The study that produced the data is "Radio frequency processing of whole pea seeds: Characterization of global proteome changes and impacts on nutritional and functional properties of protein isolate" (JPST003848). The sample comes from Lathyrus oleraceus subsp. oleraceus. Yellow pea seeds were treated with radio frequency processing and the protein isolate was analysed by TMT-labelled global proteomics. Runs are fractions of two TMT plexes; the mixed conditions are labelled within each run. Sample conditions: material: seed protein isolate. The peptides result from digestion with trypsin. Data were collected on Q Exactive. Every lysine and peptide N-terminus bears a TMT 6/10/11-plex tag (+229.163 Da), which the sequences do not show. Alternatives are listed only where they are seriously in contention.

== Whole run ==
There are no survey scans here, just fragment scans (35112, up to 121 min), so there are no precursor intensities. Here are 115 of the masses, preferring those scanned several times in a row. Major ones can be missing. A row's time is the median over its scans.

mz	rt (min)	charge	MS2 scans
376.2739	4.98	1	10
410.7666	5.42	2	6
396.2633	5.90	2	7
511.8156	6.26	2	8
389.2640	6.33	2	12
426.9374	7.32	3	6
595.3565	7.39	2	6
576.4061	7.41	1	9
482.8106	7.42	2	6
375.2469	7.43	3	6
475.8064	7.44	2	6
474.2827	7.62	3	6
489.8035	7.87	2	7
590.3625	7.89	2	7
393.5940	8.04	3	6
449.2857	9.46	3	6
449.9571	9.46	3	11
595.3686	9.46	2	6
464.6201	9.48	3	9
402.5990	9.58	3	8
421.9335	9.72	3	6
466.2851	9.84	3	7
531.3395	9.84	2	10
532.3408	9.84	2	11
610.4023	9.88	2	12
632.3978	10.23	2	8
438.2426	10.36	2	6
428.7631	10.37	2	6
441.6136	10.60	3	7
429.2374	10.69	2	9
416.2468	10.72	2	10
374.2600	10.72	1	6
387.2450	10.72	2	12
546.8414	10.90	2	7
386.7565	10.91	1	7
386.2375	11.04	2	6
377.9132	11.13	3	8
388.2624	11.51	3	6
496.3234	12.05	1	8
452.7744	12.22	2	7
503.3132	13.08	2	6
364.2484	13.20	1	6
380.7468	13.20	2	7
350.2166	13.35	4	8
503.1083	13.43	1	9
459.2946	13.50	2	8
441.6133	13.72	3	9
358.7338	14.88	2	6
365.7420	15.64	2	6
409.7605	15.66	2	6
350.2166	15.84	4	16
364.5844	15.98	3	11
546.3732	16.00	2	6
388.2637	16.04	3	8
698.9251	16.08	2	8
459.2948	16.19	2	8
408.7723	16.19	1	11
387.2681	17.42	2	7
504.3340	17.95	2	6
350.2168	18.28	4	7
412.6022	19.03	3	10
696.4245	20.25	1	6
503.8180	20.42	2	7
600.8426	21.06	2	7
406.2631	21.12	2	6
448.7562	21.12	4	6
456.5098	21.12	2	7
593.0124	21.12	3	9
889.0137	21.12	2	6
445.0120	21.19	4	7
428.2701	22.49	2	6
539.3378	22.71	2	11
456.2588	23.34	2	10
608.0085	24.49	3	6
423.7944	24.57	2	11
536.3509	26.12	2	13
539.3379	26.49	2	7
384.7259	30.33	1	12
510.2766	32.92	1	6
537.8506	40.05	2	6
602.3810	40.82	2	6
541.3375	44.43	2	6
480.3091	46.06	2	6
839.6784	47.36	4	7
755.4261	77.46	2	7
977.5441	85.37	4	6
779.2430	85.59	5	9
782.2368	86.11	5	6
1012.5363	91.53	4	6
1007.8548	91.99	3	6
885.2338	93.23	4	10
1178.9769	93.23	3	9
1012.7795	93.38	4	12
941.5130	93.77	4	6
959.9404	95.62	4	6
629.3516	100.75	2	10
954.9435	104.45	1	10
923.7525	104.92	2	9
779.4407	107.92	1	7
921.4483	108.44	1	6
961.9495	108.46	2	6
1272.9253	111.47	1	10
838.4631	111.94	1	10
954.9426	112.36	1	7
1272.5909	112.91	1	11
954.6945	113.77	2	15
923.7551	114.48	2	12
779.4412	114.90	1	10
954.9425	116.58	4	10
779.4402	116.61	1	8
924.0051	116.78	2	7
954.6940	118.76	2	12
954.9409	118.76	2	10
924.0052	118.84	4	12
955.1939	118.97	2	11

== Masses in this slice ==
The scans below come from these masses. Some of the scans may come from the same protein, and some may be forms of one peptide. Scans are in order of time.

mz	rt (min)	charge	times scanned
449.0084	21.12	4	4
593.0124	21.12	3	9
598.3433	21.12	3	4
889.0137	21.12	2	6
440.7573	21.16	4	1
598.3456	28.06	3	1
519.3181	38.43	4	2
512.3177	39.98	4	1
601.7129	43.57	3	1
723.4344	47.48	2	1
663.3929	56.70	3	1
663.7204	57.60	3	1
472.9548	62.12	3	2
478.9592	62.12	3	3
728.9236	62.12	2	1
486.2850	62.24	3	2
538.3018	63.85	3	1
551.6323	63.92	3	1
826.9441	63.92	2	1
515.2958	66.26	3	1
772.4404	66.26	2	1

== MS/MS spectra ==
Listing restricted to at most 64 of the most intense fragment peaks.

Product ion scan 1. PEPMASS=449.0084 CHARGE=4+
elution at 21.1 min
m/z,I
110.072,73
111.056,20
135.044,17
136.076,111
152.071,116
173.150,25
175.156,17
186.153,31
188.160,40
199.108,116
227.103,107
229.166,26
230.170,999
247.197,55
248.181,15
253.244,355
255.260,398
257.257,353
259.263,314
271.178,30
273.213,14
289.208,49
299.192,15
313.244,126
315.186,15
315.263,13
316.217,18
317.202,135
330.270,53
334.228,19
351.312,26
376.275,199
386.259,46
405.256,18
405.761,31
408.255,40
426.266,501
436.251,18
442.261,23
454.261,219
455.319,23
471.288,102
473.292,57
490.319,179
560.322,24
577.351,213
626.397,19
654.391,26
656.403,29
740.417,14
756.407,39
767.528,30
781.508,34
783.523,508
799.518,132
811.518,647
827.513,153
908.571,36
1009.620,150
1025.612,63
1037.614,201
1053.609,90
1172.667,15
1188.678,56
Peak identities:
110.072,imm(H)
136.076,imm(Y)
230.170,whole tag
271.178,b3+++
289.208,a1
317.202,b1
376.275,y1
426.266,a2
436.251,b2-H2O
454.261,b2
473.292,y2-NH3
490.319,y2
560.322,y3-NH3
577.351,y3
740.417,y4
783.523,a3
811.518,b3
1025.612,a5
1053.609,b5
Likeliest peptide: SHKP[Oxidation]EYSNK [fair, 65%]

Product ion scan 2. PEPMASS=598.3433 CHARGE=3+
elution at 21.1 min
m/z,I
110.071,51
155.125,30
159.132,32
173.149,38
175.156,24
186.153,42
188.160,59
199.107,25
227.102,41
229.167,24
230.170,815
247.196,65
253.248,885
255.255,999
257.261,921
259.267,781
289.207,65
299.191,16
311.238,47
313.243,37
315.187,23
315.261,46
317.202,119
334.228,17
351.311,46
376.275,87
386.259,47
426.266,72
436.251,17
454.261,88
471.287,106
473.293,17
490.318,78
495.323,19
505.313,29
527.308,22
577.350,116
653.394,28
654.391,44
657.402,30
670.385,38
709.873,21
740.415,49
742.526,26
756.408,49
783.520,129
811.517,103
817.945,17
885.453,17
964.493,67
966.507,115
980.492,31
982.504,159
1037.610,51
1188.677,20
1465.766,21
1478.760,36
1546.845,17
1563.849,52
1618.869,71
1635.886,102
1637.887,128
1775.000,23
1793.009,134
Peak identities:
110.071,imm(H)
230.170,whole tag
289.207,a1
317.202,b1
376.275,y1
426.266,a2
436.251,b2-H2O
454.261,b2
473.293,y2-NH3
490.318,y2
527.308,b5++
577.350,y3
670.385,y7++
740.415,y4
783.520,a3
811.517,b3
964.493,y6-H2O
982.504,y6
1793.009,parent
Likeliest peptide: SHKP[Oxidation]EYSNK [tentative, 50%]

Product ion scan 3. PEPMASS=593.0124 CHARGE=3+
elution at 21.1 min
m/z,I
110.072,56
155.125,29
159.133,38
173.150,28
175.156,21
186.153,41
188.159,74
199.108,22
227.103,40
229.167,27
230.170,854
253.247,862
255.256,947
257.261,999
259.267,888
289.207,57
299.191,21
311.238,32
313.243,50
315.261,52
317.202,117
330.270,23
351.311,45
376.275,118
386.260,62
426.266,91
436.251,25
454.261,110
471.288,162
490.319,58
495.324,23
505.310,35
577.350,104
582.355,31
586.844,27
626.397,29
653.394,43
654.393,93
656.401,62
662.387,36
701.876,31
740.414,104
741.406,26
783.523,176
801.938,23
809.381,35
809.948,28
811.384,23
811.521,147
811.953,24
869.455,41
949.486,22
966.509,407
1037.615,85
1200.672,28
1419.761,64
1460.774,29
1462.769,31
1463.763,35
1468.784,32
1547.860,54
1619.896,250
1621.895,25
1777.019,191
Peak identities:
110.072,imm(H)
230.170,whole tag
289.207,a1
317.202,b1
376.275,y1
426.266,a2
436.251,b2-H2O
454.261,b2
490.319,y2
577.350,y3
662.387,y7++
740.414,y4
783.523,a3
811.521,b3
869.455,y5
949.486,y6-NH3
966.509,y6
1037.615,b5
1200.672,b6
1777.019,parent
Likeliest peptide: SHKPEYSNK [firm, 99%]

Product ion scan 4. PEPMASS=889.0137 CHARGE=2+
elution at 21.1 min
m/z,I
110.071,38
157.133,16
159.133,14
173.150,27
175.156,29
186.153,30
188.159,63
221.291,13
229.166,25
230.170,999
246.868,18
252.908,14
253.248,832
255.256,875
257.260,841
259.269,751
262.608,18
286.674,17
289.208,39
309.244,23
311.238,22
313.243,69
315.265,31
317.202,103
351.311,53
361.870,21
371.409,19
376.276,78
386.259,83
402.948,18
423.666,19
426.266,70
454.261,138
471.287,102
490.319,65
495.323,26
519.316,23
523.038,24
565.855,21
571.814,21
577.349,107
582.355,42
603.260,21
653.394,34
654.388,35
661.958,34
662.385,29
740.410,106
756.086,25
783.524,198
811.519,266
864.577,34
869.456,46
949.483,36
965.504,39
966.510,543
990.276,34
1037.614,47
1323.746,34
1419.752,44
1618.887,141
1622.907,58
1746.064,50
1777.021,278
The same neutral mass as scan 3, at another charge and at about the same time. The peaks in common include scan 3's b5, y1, y2, y3, y4, y5, y6 and y7++.
Peak identities:
110.071,imm(H)
230.170,whole tag
289.208,a1
317.202,b1
376.276,y1
426.266,a2
454.261,b2
490.319,y2
519.316,b5++
577.349,y3
662.385,y7++
740.410,y4
783.524,a3
811.519,b3
869.456,y5
949.483,y6-NH3
966.510,y6
1037.614,b5
1777.021,parent
Likeliest peptide: SHKPEYSNK [firm, 99%]

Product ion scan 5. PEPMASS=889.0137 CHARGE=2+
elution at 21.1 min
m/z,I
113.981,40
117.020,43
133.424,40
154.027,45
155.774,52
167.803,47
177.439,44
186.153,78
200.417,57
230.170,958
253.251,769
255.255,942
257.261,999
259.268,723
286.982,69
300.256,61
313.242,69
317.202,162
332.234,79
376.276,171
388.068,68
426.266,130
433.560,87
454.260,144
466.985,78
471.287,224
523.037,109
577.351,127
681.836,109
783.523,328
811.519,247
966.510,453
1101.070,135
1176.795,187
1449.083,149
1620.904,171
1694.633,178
Same precursor as scan 4 and at about the same time. Recurring here: scan 4's b1, b2, b3, y1, y3 and y6.
Peak identities:
230.170,whole tag
317.202,b1
376.276,y1
426.266,a2
454.260,b2
577.351,y3
783.523,a3
811.519,b3
966.510,y6
Likeliest peptide: SHKPEYSNK [firm, 98%]

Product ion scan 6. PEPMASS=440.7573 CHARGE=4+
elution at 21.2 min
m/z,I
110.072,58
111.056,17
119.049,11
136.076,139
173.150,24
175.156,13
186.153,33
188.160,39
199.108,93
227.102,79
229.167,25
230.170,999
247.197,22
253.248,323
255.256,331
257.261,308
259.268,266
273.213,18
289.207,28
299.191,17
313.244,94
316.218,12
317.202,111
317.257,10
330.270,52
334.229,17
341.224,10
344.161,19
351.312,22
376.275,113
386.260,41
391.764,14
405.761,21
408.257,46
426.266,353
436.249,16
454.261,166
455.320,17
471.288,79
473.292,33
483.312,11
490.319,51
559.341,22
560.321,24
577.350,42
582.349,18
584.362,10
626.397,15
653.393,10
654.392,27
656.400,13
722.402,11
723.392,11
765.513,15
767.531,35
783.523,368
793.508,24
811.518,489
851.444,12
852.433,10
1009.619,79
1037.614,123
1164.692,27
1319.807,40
Peak identities: nothing assigned
Likeliest peptide: unidentified

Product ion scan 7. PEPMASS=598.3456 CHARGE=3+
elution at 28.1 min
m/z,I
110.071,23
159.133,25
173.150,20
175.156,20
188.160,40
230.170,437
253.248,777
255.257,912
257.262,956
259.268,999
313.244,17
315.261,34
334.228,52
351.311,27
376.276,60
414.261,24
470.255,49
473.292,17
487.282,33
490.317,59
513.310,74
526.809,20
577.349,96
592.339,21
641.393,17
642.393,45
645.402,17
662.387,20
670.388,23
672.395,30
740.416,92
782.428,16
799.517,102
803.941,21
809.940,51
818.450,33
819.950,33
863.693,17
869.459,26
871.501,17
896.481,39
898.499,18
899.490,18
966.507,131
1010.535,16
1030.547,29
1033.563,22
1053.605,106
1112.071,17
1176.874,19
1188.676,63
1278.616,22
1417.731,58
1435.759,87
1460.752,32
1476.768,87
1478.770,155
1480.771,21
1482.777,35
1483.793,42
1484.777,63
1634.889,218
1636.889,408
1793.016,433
Peak identities:
110.071,imm(H)
230.170,whole tag
376.276,y1
414.261,b3++
470.255,b2
473.292,y2-NH3
490.317,y2
577.349,y3
592.339,parent-H2O+++
662.387,y7++
740.416,y4
799.517,a3
869.459,y5
966.507,y6
1053.605,b5
1417.731,b8
1793.016,parent
Likeliest peptide: SH[Oxidation]KPEYSNK [tentative, 40%]

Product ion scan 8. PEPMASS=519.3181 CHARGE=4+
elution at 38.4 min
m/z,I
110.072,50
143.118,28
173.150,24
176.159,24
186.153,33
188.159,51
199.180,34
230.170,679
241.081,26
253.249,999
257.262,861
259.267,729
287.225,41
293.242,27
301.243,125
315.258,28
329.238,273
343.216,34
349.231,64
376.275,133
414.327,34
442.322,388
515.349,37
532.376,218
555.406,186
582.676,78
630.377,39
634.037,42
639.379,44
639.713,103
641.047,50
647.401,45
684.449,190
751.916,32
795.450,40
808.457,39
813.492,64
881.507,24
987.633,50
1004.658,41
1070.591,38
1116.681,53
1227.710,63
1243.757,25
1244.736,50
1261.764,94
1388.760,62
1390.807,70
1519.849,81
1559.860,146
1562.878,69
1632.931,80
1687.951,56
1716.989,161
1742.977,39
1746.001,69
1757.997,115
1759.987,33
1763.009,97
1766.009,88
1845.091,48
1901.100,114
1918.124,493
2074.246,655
Peak identities:
230.170,whole tag
301.243,a1
329.238,b1
376.275,y1
414.327,a2
442.322,b2
515.349,y2-NH3
532.376,y2
555.406,b3
582.676,y10+++
630.377,y3-NH3
647.401,y3
684.449,b4
751.916,y8-NH3++
808.457,y9-NH3++
813.492,b5
987.633,y4-NH3
1004.658,y4
1070.591,b7
1116.681,y5-NH3
1243.757,y6-H2O
1244.736,y6-NH3
1261.764,y6
1390.807,y7
1519.849,y8
1632.931,y9
1746.001,y10
2074.246,parent
Likeliest peptide: VLLEEQEKDRK [firm, 99%]

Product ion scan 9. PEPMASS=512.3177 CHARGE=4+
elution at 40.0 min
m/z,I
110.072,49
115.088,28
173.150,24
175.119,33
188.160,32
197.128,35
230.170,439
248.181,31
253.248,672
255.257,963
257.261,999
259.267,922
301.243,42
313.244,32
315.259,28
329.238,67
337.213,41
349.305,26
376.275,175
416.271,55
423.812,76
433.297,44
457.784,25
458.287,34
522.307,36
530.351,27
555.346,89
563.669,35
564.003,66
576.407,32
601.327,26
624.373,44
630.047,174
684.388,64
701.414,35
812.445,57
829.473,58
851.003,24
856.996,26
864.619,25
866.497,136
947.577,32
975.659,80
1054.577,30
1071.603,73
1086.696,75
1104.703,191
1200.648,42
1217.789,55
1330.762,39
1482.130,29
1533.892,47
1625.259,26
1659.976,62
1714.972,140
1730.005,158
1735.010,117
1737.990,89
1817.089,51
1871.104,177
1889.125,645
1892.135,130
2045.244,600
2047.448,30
Peak identities:
230.170,whole tag
301.243,a1
329.238,b1
376.275,y1
416.271,b2
423.812,y3++
555.346,b3-NH3
684.388,b4-NH3
701.414,b4
812.445,b5-NH3
829.473,b5
851.003,y10-NH3++
975.659,y4
1054.577,b7-NH3
1071.603,b7
1086.696,y5-H2O
1104.703,y5
1200.648,b8
1217.789,y6
Likeliest peptide: VSREQIEELKK [good, 90%]

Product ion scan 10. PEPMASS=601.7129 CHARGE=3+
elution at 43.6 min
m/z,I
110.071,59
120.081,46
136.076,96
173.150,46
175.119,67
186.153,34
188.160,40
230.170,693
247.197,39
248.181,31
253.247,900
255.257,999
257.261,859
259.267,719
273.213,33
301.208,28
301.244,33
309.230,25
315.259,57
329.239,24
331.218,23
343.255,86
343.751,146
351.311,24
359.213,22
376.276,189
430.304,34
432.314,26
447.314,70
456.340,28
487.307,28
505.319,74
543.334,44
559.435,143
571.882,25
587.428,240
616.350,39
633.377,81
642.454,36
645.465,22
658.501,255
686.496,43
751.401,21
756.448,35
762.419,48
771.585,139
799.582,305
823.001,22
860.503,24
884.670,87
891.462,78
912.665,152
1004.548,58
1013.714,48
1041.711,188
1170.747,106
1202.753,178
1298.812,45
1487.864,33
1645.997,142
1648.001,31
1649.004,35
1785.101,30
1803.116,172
Peak identities:
230.170,whole tag
343.751,b2++
376.276,y1
487.307,y2-H2O
505.319,y2
559.435,a1
587.428,b1
616.350,y3-NH3
633.377,y3
658.501,a2
686.496,b2
762.419,y4
771.585,a3
799.582,b3
884.670,a4
891.462,y5
912.665,b4
1004.548,y6
1013.714,a5
1041.711,b5
1170.747,b6
1298.812,b7
1803.116,parent
Likeliest peptide: KVLLEEQEK [firm, 99%]

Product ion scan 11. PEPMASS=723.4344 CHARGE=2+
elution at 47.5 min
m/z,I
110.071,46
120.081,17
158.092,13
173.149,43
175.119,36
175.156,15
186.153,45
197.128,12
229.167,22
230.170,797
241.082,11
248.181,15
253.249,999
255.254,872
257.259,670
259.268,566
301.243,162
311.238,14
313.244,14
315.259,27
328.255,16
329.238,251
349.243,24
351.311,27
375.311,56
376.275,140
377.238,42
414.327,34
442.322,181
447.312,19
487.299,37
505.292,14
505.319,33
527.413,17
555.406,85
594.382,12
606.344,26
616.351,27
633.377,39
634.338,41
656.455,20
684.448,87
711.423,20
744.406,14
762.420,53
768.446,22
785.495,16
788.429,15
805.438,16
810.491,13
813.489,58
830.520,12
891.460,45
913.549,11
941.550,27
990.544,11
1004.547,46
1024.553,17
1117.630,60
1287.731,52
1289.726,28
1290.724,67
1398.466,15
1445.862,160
Compared with scan 10, the neutral mass is about 357.26 Da lighter. Recurring here: that scan's y1, y2, y3, y4, y5 and y6. Shifted by that mass: scan 10's b2 to 329.238 (b1 here), b3 to 442.322 (b2 here), b4 to 555.406 (b3 here), b5 to 684.448 (b4 here), b6 to 813.489 (b5 here).
Peak identities:
230.170,whole tag
301.243,a1
329.238,b1
376.275,y1
414.327,a2
442.322,b2
505.319,y2
527.413,a3
555.406,b3
616.351,y3-NH3
633.377,y3
656.455,a4
684.448,b4
744.406,y4-H2O
762.420,y4
785.495,a5
813.489,b5
891.460,y5
913.549,a6
941.550,b6
1004.547,y6
1117.630,y7
1445.862,parent
Likeliest peptide: VLLEEQEK [firm, 99%]

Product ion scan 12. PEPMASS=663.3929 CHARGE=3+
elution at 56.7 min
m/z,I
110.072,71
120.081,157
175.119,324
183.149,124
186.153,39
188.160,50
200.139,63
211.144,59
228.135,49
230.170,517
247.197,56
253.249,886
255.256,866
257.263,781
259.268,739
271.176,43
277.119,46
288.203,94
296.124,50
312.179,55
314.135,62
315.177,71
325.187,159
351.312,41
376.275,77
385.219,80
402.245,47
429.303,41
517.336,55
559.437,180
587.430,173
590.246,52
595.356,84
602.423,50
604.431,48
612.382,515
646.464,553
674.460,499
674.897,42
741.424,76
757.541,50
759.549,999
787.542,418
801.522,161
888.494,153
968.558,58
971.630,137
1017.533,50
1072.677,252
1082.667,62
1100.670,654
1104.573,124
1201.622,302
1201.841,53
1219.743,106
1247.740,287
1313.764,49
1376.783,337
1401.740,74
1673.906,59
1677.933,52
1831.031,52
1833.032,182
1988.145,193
Peak identities:
120.081,imm(F)
175.119,y1
183.149,LP-CO internal
200.139,IN-CO internal
211.144,LP internal
228.135,IN internal
230.170,whole tag
271.176,y2-NH3
277.119,EF internal
288.203,y2
296.124,PSE-H2O internal
314.135,PSE internal
325.187,PIN internal
385.219,y3-NH3
402.245,y3
559.437,a1
587.430,b1
590.246,PSEFE internal
595.356,y5-NH3
612.382,y5
646.464,a2
674.460,b2
741.424,y6
759.549,a3
787.542,b3
888.494,y7
971.630,b5
1017.533,y8
1072.677,a6
1082.667,b6-H2O
1100.670,b6
1104.573,y9
1201.622,y10
1219.743,a7
1247.740,b7
1376.783,b8
1401.740,y12
Likeliest peptide: KSLPSEFEPINLR [firm, 99%]

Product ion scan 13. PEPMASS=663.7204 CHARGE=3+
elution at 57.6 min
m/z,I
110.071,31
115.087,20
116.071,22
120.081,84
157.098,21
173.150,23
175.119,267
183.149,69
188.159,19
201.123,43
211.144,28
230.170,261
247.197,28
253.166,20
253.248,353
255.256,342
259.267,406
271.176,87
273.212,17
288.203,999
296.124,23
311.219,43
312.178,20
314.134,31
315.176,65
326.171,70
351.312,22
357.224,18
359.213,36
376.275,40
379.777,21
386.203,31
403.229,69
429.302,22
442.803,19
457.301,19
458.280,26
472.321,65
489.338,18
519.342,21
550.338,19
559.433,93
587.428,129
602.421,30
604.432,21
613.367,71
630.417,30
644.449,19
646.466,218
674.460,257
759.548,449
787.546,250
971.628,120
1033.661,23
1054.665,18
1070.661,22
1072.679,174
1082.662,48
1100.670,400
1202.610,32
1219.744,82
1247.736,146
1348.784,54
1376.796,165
Relative to scan 12, this peptide measures about 0.98 Da heavier. Shared peaks include scan 12's b1, b2, b3, b5, b6, b7, y1 and y2. Shifted by that mass: scan 12's y3 to 403.229, y5 to 613.367, y10 to 1202.610.
Peak identities:
120.081,imm(F)
175.119,y1
183.149,LP-CO internal
201.123,SL internal
211.144,LP internal
230.170,whole tag
271.176,y2-NH3
288.203,y2
296.124,PSE-H2O internal
314.134,PSE internal
326.171,PIN[Deamidated] internal
386.203,y3-NH3
403.229,y3
442.803,b4++
559.433,a1
587.428,b1
613.367,y5
646.466,a2
674.460,b2
759.548,a3
787.546,b3
971.628,b5
1072.679,a6
1082.662,b6-H2O
1100.670,b6
1202.610,y10
1219.744,a7
1247.736,b7
Likeliest peptide: KSLPSEFEPIN[Deamidated]LR [firm, 99%]

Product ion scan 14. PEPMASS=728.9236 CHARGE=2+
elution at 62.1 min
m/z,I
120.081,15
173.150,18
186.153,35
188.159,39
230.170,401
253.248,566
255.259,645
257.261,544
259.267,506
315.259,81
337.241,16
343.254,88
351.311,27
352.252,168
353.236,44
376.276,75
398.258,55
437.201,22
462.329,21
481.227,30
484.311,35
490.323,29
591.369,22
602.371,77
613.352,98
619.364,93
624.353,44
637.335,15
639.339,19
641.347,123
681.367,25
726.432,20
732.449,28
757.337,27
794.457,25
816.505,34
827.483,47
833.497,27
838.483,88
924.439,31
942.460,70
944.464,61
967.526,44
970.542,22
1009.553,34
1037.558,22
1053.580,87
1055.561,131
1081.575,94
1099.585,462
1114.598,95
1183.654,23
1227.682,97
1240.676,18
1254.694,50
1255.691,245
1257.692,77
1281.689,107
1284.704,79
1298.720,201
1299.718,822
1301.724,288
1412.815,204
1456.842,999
Peak identities:
120.081,imm(F)
230.170,whole tag
315.259,a1
343.254,b1
376.276,y1
462.329,a2
490.323,b2
591.369,a3
619.364,b3
624.353,y3
732.449,b4
833.497,b5
838.483,y5
967.526,y6
1053.580,a7
1081.575,b7
1114.598,y7
1456.842,parent
Likeliest peptide: LFEITPEK with a sodium ion in place of a proton (+21.982 Da) (unlocalised) [tentative, 40%]

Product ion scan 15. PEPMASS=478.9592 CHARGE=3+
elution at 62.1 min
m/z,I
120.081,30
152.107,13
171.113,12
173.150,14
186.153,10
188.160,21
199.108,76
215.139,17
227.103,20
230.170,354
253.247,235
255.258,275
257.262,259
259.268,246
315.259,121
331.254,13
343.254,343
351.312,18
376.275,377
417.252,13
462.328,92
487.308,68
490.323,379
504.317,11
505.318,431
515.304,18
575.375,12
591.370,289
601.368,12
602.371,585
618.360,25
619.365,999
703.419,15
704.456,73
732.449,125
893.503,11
Peak identities:
120.081,imm(F)
171.113,TP-CO internal
199.108,TP internal
215.139,IT internal
227.103,PE internal
230.170,whole tag
315.259,a1
343.254,b1
376.275,y1
462.328,a2
487.308,y2-H2O
490.323,b2
505.318,y2
591.370,a3
602.371,y3
619.365,b3
703.419,y4
704.456,a4
732.449,b4
Likeliest peptide: LFEITPEK [firm, 99%]

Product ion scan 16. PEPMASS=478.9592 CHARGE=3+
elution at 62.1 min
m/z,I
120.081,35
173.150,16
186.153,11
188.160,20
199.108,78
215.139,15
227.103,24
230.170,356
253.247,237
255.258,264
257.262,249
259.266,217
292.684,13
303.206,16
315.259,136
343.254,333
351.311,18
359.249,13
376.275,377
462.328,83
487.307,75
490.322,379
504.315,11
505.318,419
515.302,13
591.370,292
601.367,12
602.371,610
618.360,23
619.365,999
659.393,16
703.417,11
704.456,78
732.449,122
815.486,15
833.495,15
The same precursor as scan 15 and at about the same time. The peaks in common include scan 15's b1, b2, b3, b4, y1, y2, y3 and y4.
Peak identities:
120.081,imm(F)
199.108,TP internal
215.139,IT internal
227.103,PE internal
230.170,whole tag
292.684,y3-H2O++
315.259,a1
343.254,b1
359.249,y1-NH3
376.275,y1
462.328,a2
487.307,y2-H2O
490.322,b2
505.318,y2
591.370,a3
602.371,y3
619.365,b3
703.417,y4
704.456,a4
732.449,b4
815.486,b5-H2O
833.495,b5
Likeliest peptide: LFEITPEK [firm, 99%]

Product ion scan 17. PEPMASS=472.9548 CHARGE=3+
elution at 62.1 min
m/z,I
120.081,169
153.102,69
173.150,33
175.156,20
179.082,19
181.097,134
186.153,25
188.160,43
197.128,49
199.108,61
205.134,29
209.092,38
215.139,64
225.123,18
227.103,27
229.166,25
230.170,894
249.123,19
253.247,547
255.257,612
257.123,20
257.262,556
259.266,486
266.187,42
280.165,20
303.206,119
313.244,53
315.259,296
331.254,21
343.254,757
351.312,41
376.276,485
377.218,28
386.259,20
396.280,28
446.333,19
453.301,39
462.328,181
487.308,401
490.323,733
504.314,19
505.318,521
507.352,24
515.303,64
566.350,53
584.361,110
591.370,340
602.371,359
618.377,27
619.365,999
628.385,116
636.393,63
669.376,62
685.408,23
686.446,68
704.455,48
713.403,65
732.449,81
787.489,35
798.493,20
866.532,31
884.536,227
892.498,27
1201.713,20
Against scan 15, this peptide measures about 18.01 Da lighter. Recurring here: scan 15's b1, b2, b3, b4, y1, y2 and y3. Moved by the same mass: scan 15's y4 to 685.408.
Peak identities:
120.081,imm(F)
153.102,T[Dehydrated]P-CO internal
181.097,T[Dehydrated]P internal
197.128,IT[Dehydrated] internal
199.108,PE-CO internal
209.092,PE-H2O internal
227.103,PE internal
230.170,whole tag
315.259,a1
343.254,b1
376.276,y1
462.328,a2
487.308,y2-H2O
490.323,b2
505.318,y2
584.361,y3-H2O
591.370,a3
602.371,y3
619.365,b3
685.408,y4
704.455,a4
732.449,b4
798.493,y5
Likeliest peptide: LFEIT[Dehydrated]PEK [good, 90%]

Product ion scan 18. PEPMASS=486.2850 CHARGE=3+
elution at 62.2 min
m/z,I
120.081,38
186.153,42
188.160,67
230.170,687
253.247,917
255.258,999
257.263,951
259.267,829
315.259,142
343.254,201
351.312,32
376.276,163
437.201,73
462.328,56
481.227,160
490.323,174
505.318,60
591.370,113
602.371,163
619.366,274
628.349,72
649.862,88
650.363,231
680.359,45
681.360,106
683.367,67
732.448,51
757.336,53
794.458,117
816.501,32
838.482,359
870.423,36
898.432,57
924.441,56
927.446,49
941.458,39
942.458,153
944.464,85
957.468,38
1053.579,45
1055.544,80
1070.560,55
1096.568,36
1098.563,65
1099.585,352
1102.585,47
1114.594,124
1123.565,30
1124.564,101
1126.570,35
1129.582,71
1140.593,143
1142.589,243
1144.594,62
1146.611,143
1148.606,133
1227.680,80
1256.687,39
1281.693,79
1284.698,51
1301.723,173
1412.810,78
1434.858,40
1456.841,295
Peak identities: nothing assigned
Likeliest peptide: unidentified

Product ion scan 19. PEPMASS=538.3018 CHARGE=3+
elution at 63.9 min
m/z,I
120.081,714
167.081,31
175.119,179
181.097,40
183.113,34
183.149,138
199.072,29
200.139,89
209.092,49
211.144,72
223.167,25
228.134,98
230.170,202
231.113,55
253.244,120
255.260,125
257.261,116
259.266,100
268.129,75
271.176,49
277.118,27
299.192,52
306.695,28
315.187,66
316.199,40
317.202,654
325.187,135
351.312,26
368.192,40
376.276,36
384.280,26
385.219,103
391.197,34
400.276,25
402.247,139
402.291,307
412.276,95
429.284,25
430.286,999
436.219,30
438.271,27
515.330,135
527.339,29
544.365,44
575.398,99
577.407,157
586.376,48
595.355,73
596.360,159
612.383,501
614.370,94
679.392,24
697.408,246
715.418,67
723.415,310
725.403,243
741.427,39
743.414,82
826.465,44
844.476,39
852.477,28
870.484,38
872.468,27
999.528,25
Compared with scan 12, the neutral mass is about 375.27 Da lighter. Recurring here: that scan's y1, y3 and y5.
Peak identities:
120.081,imm(F)
175.119,y1
181.097,E[Dehydrated]P-CO internal
183.149,LP-CO internal
200.139,IN-CO internal
209.092,E[Dehydrated]P internal
211.144,LP internal
228.134,IN internal
230.170,whole tag
271.176,y2-NH3
277.118,EF internal
306.695,y5++
317.202,b1
325.187,PIN internal
385.219,y3-NH3
402.247,y3
402.291,a2
412.276,b2-H2O
430.286,b2
436.219,E[Dehydrated]PIN internal
438.271,PINL internal
515.330,y4
527.339,b3
586.376,a4
595.355,y5-NH3
596.360,b4-H2O
612.383,y5
614.370,b4
715.418,a5
723.415,y6
725.403,b5-H2O
743.414,b5
852.477,y7-H2O
870.484,y7
872.468,b6-H2O
999.528,y8
Likeliest peptide: SLPSEFE[Dehydrated]PINLR [fair, 75%]

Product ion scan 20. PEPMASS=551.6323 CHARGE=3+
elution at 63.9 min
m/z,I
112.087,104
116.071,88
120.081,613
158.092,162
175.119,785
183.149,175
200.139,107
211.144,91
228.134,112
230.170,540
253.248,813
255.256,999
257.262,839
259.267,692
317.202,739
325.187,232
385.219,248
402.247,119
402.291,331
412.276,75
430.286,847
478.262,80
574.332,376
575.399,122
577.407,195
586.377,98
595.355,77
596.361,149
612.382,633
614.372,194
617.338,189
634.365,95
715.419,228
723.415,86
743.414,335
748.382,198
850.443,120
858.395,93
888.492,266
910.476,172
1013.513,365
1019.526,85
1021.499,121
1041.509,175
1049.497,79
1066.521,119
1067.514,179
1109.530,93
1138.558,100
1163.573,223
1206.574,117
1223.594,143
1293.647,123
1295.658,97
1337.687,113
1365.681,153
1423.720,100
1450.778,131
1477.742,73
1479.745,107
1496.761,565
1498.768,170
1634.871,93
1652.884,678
Against scan 12, this peptide measures about 335.28 Da lighter. Shared peaks include that scan's y1, y3 and y5. Shifted by that mass: scan 12's b8 to 1041.509 (b7 here).
Peak identities:
112.087,imm(R-NH3)
120.081,imm(F)
158.092,y1-NH3
175.119,y1
230.170,whole tag
317.202,b1
325.187,PIN internal
385.219,y3-NH3
402.247,y3
402.291,a2
412.276,b2-H2O
430.286,b2
586.377,a4
595.355,y5-NH3
596.361,b4-H2O
612.382,y5
614.372,b4
715.419,a5
743.414,b5
910.476,y7
1013.513,a7
1021.499,y8-H2O
1041.509,b7
1109.530,y9-NH3
1138.558,b8
1206.574,y10-NH3
1223.594,y10
1337.687,a10
1365.681,b10
1652.884,parent
Likeliest peptide: SLPSEFEPINLR + a sodium ion in place of a proton (+21.982 Da) (site open) [good, 90%]

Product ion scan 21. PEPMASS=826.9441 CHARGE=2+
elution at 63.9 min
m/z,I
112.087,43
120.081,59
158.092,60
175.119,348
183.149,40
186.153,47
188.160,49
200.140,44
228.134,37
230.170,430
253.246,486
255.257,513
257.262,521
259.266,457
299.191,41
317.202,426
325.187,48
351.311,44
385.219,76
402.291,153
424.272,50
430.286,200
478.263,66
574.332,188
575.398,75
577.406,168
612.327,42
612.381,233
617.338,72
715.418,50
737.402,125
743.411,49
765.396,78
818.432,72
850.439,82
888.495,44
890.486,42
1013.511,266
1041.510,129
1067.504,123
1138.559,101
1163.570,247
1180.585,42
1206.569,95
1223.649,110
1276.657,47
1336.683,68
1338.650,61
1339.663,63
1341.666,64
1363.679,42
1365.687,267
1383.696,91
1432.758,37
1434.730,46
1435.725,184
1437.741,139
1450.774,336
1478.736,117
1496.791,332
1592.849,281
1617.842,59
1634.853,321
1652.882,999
The same neutral mass as scan 20, at another charge and at about the same time. A modification may sit on another residue here, which would move the fragments between the two sites. Shared peaks include that scan's b1, b2, b7, b8, b10, y1 and y5.
Peak identities:
112.087,imm(R-NH3)
120.081,imm(F)
158.092,y1-NH3
175.119,y1
230.170,whole tag
317.202,b1
325.187,PIN internal
385.219,y3-NH3
402.291,a2
430.286,b2
612.381,y5
737.402,a5
765.396,b5
818.432,parent-NH3++
888.495,y7
1013.511,a7
1041.510,b7
1138.559,b8
1206.569,y10-NH3
1336.683,y11
1365.687,b10
1652.882,parent
Likeliest peptide: SLPSEFEPINLR with a sodium ion in place of a proton (+21.982 Da) (unlocalised) [good, 90%]

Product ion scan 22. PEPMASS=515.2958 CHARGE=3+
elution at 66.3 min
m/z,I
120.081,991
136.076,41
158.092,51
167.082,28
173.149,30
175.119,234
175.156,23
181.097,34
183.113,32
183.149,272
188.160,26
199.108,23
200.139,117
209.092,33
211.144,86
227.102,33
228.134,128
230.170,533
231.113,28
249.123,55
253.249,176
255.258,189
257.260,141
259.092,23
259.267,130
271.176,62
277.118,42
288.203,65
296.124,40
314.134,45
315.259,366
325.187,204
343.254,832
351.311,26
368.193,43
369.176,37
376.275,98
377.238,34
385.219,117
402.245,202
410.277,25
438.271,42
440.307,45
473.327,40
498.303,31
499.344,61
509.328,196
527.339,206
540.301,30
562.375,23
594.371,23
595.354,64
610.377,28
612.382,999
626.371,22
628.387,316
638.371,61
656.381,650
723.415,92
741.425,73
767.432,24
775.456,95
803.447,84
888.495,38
Relative to scan 12, this peptide measures about 444.29 Da lighter. The peaks in common include that scan's y1, y2, y3, y5, y6 and y7. Moved by the same mass: that scan's b3 to 343.254 (b1 here), b5 to 527.339 (b3 here), b6 to 656.381 (b4 here), b7 to 803.447 (b5 here).
Peak identities:
120.081,imm(F)
158.092,y1-NH3
175.119,y1
183.149,PI-CO internal
199.108,EP-CO internal
200.139,IN-CO internal
209.092,EP-H2O internal
211.144,PI internal
227.102,EP internal
228.134,IN internal
230.170,whole tag
249.123,EF-CO internal
271.176,y2-NH3
277.118,EF internal
288.203,y2
296.124,PSE-H2O internal
314.134,PSE internal
315.259,a1
325.187,PIN internal
343.254,b1
385.219,y3-NH3
402.245,y3
438.271,PINL internal
440.307,b2
498.303,y4-NH3
499.344,a3
509.328,b3-H2O
527.339,b3
595.354,y5-NH3
612.382,y5
628.387,a4
638.371,b4-H2O
656.381,b4
723.415,y6-H2O
741.425,y6
775.456,a5
803.447,b5
888.495,y7
Likeliest peptide: LPSEFEPINLR [firm, 99%]

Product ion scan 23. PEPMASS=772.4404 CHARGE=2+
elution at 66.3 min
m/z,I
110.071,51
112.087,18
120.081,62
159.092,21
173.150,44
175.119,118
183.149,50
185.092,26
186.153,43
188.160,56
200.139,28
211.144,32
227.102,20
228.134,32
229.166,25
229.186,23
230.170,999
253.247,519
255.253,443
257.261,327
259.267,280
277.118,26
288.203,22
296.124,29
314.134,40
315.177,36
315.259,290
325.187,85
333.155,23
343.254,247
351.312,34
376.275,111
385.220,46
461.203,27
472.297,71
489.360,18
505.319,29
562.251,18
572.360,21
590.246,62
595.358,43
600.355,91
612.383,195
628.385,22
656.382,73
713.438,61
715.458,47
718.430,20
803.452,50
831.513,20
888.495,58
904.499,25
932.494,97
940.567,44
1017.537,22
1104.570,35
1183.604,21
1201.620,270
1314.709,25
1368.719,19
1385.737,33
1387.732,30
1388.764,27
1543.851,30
Same neutral mass as scan 22, in a different charge state and at about the same time. Shared peaks include scan 22's b1, b4, b5, y1, y2, y5 and y7.
Peak identities:
112.087,imm(R-NH3)
120.081,imm(F)
175.119,y1
230.170,whole tag
288.203,y2
296.124,PSE-H2O internal
314.134,PSE internal
315.259,a1
325.187,PIN internal
343.254,b1
385.220,y3-NH3
461.203,PSEF internal
590.246,PSEFE internal
595.358,y5-NH3
612.383,y5
628.385,a4
656.382,b4
803.452,b5
888.495,y7
904.499,a6
932.494,b6
1017.537,y8
1104.570,y9
1183.604,y10-H2O
1201.620,y10
Likeliest peptide: LPSEFEPINLR [firm, 99%]

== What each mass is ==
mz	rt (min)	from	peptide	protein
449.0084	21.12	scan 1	SHKP[Oxidation]EYSNK (uncertain)	cvc, if the peptide is right
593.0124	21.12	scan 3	SHKPEYSNK	cvc
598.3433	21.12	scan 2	SHKP[Oxidation]EYSNK (uncertain)	cvc, if the peptide is right
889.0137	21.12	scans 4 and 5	SHKPEYSNK	cvc
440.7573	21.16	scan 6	not assigned	-
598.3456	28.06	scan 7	SH[Oxidation]KPEYSNK (only a guess)	cvc, if the peptide is right
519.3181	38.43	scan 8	VLLEEQEKDRK	cvc
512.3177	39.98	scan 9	VSREQIEELKK	cvc
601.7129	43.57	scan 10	KVLLEEQEK	cvc (or a close relative)
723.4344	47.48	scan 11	VLLEEQEK	cvc (or a close relative)
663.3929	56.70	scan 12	KSLPSEFEPINLR	cvc
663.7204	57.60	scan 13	KSLPSEFEPIN[Deamidated]LR	cvc
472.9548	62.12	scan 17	LFEIT[Dehydrated]PEK	cvc
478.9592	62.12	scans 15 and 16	LFEITPEK	cvc
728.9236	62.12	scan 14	LFEITPEK plus a sodium ion in place of a proton (+21.982 Da), site not determined (only a guess)	cvc, if the peptide is right
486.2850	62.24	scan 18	not assigned	-
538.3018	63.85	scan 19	SLPSEFE[Dehydrated]PINLR (uncertain)	cvc, if the peptide is right
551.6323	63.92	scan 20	SLPSEFEPINLR, carrying a sodium ion in place of a proton (+21.982 Da) at an undetermined site	cvc
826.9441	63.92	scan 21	SLPSEFEPINLR and a sodium ion in place of a proton (+21.982 Da), position not fixed by the fragments	cvc
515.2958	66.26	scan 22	LPSEFEPINLR	cvc
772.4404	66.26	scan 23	LPSEFEPINLR	cvc

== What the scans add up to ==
- Scans 3, 4, 5, 8, 9, 10, 11, 12, 13, 15, 16, 17, 20, 21, 22 and 23: 9 peptides of Convicilin (cvc, Q9M3X6). These scans cover residues 360-371, 385-395, 403-424 and 428-435 of its 613 residues. 2 of the peptides could also come from a close relative. Scans 1, 2, 7, 14 and 19 may belong here too.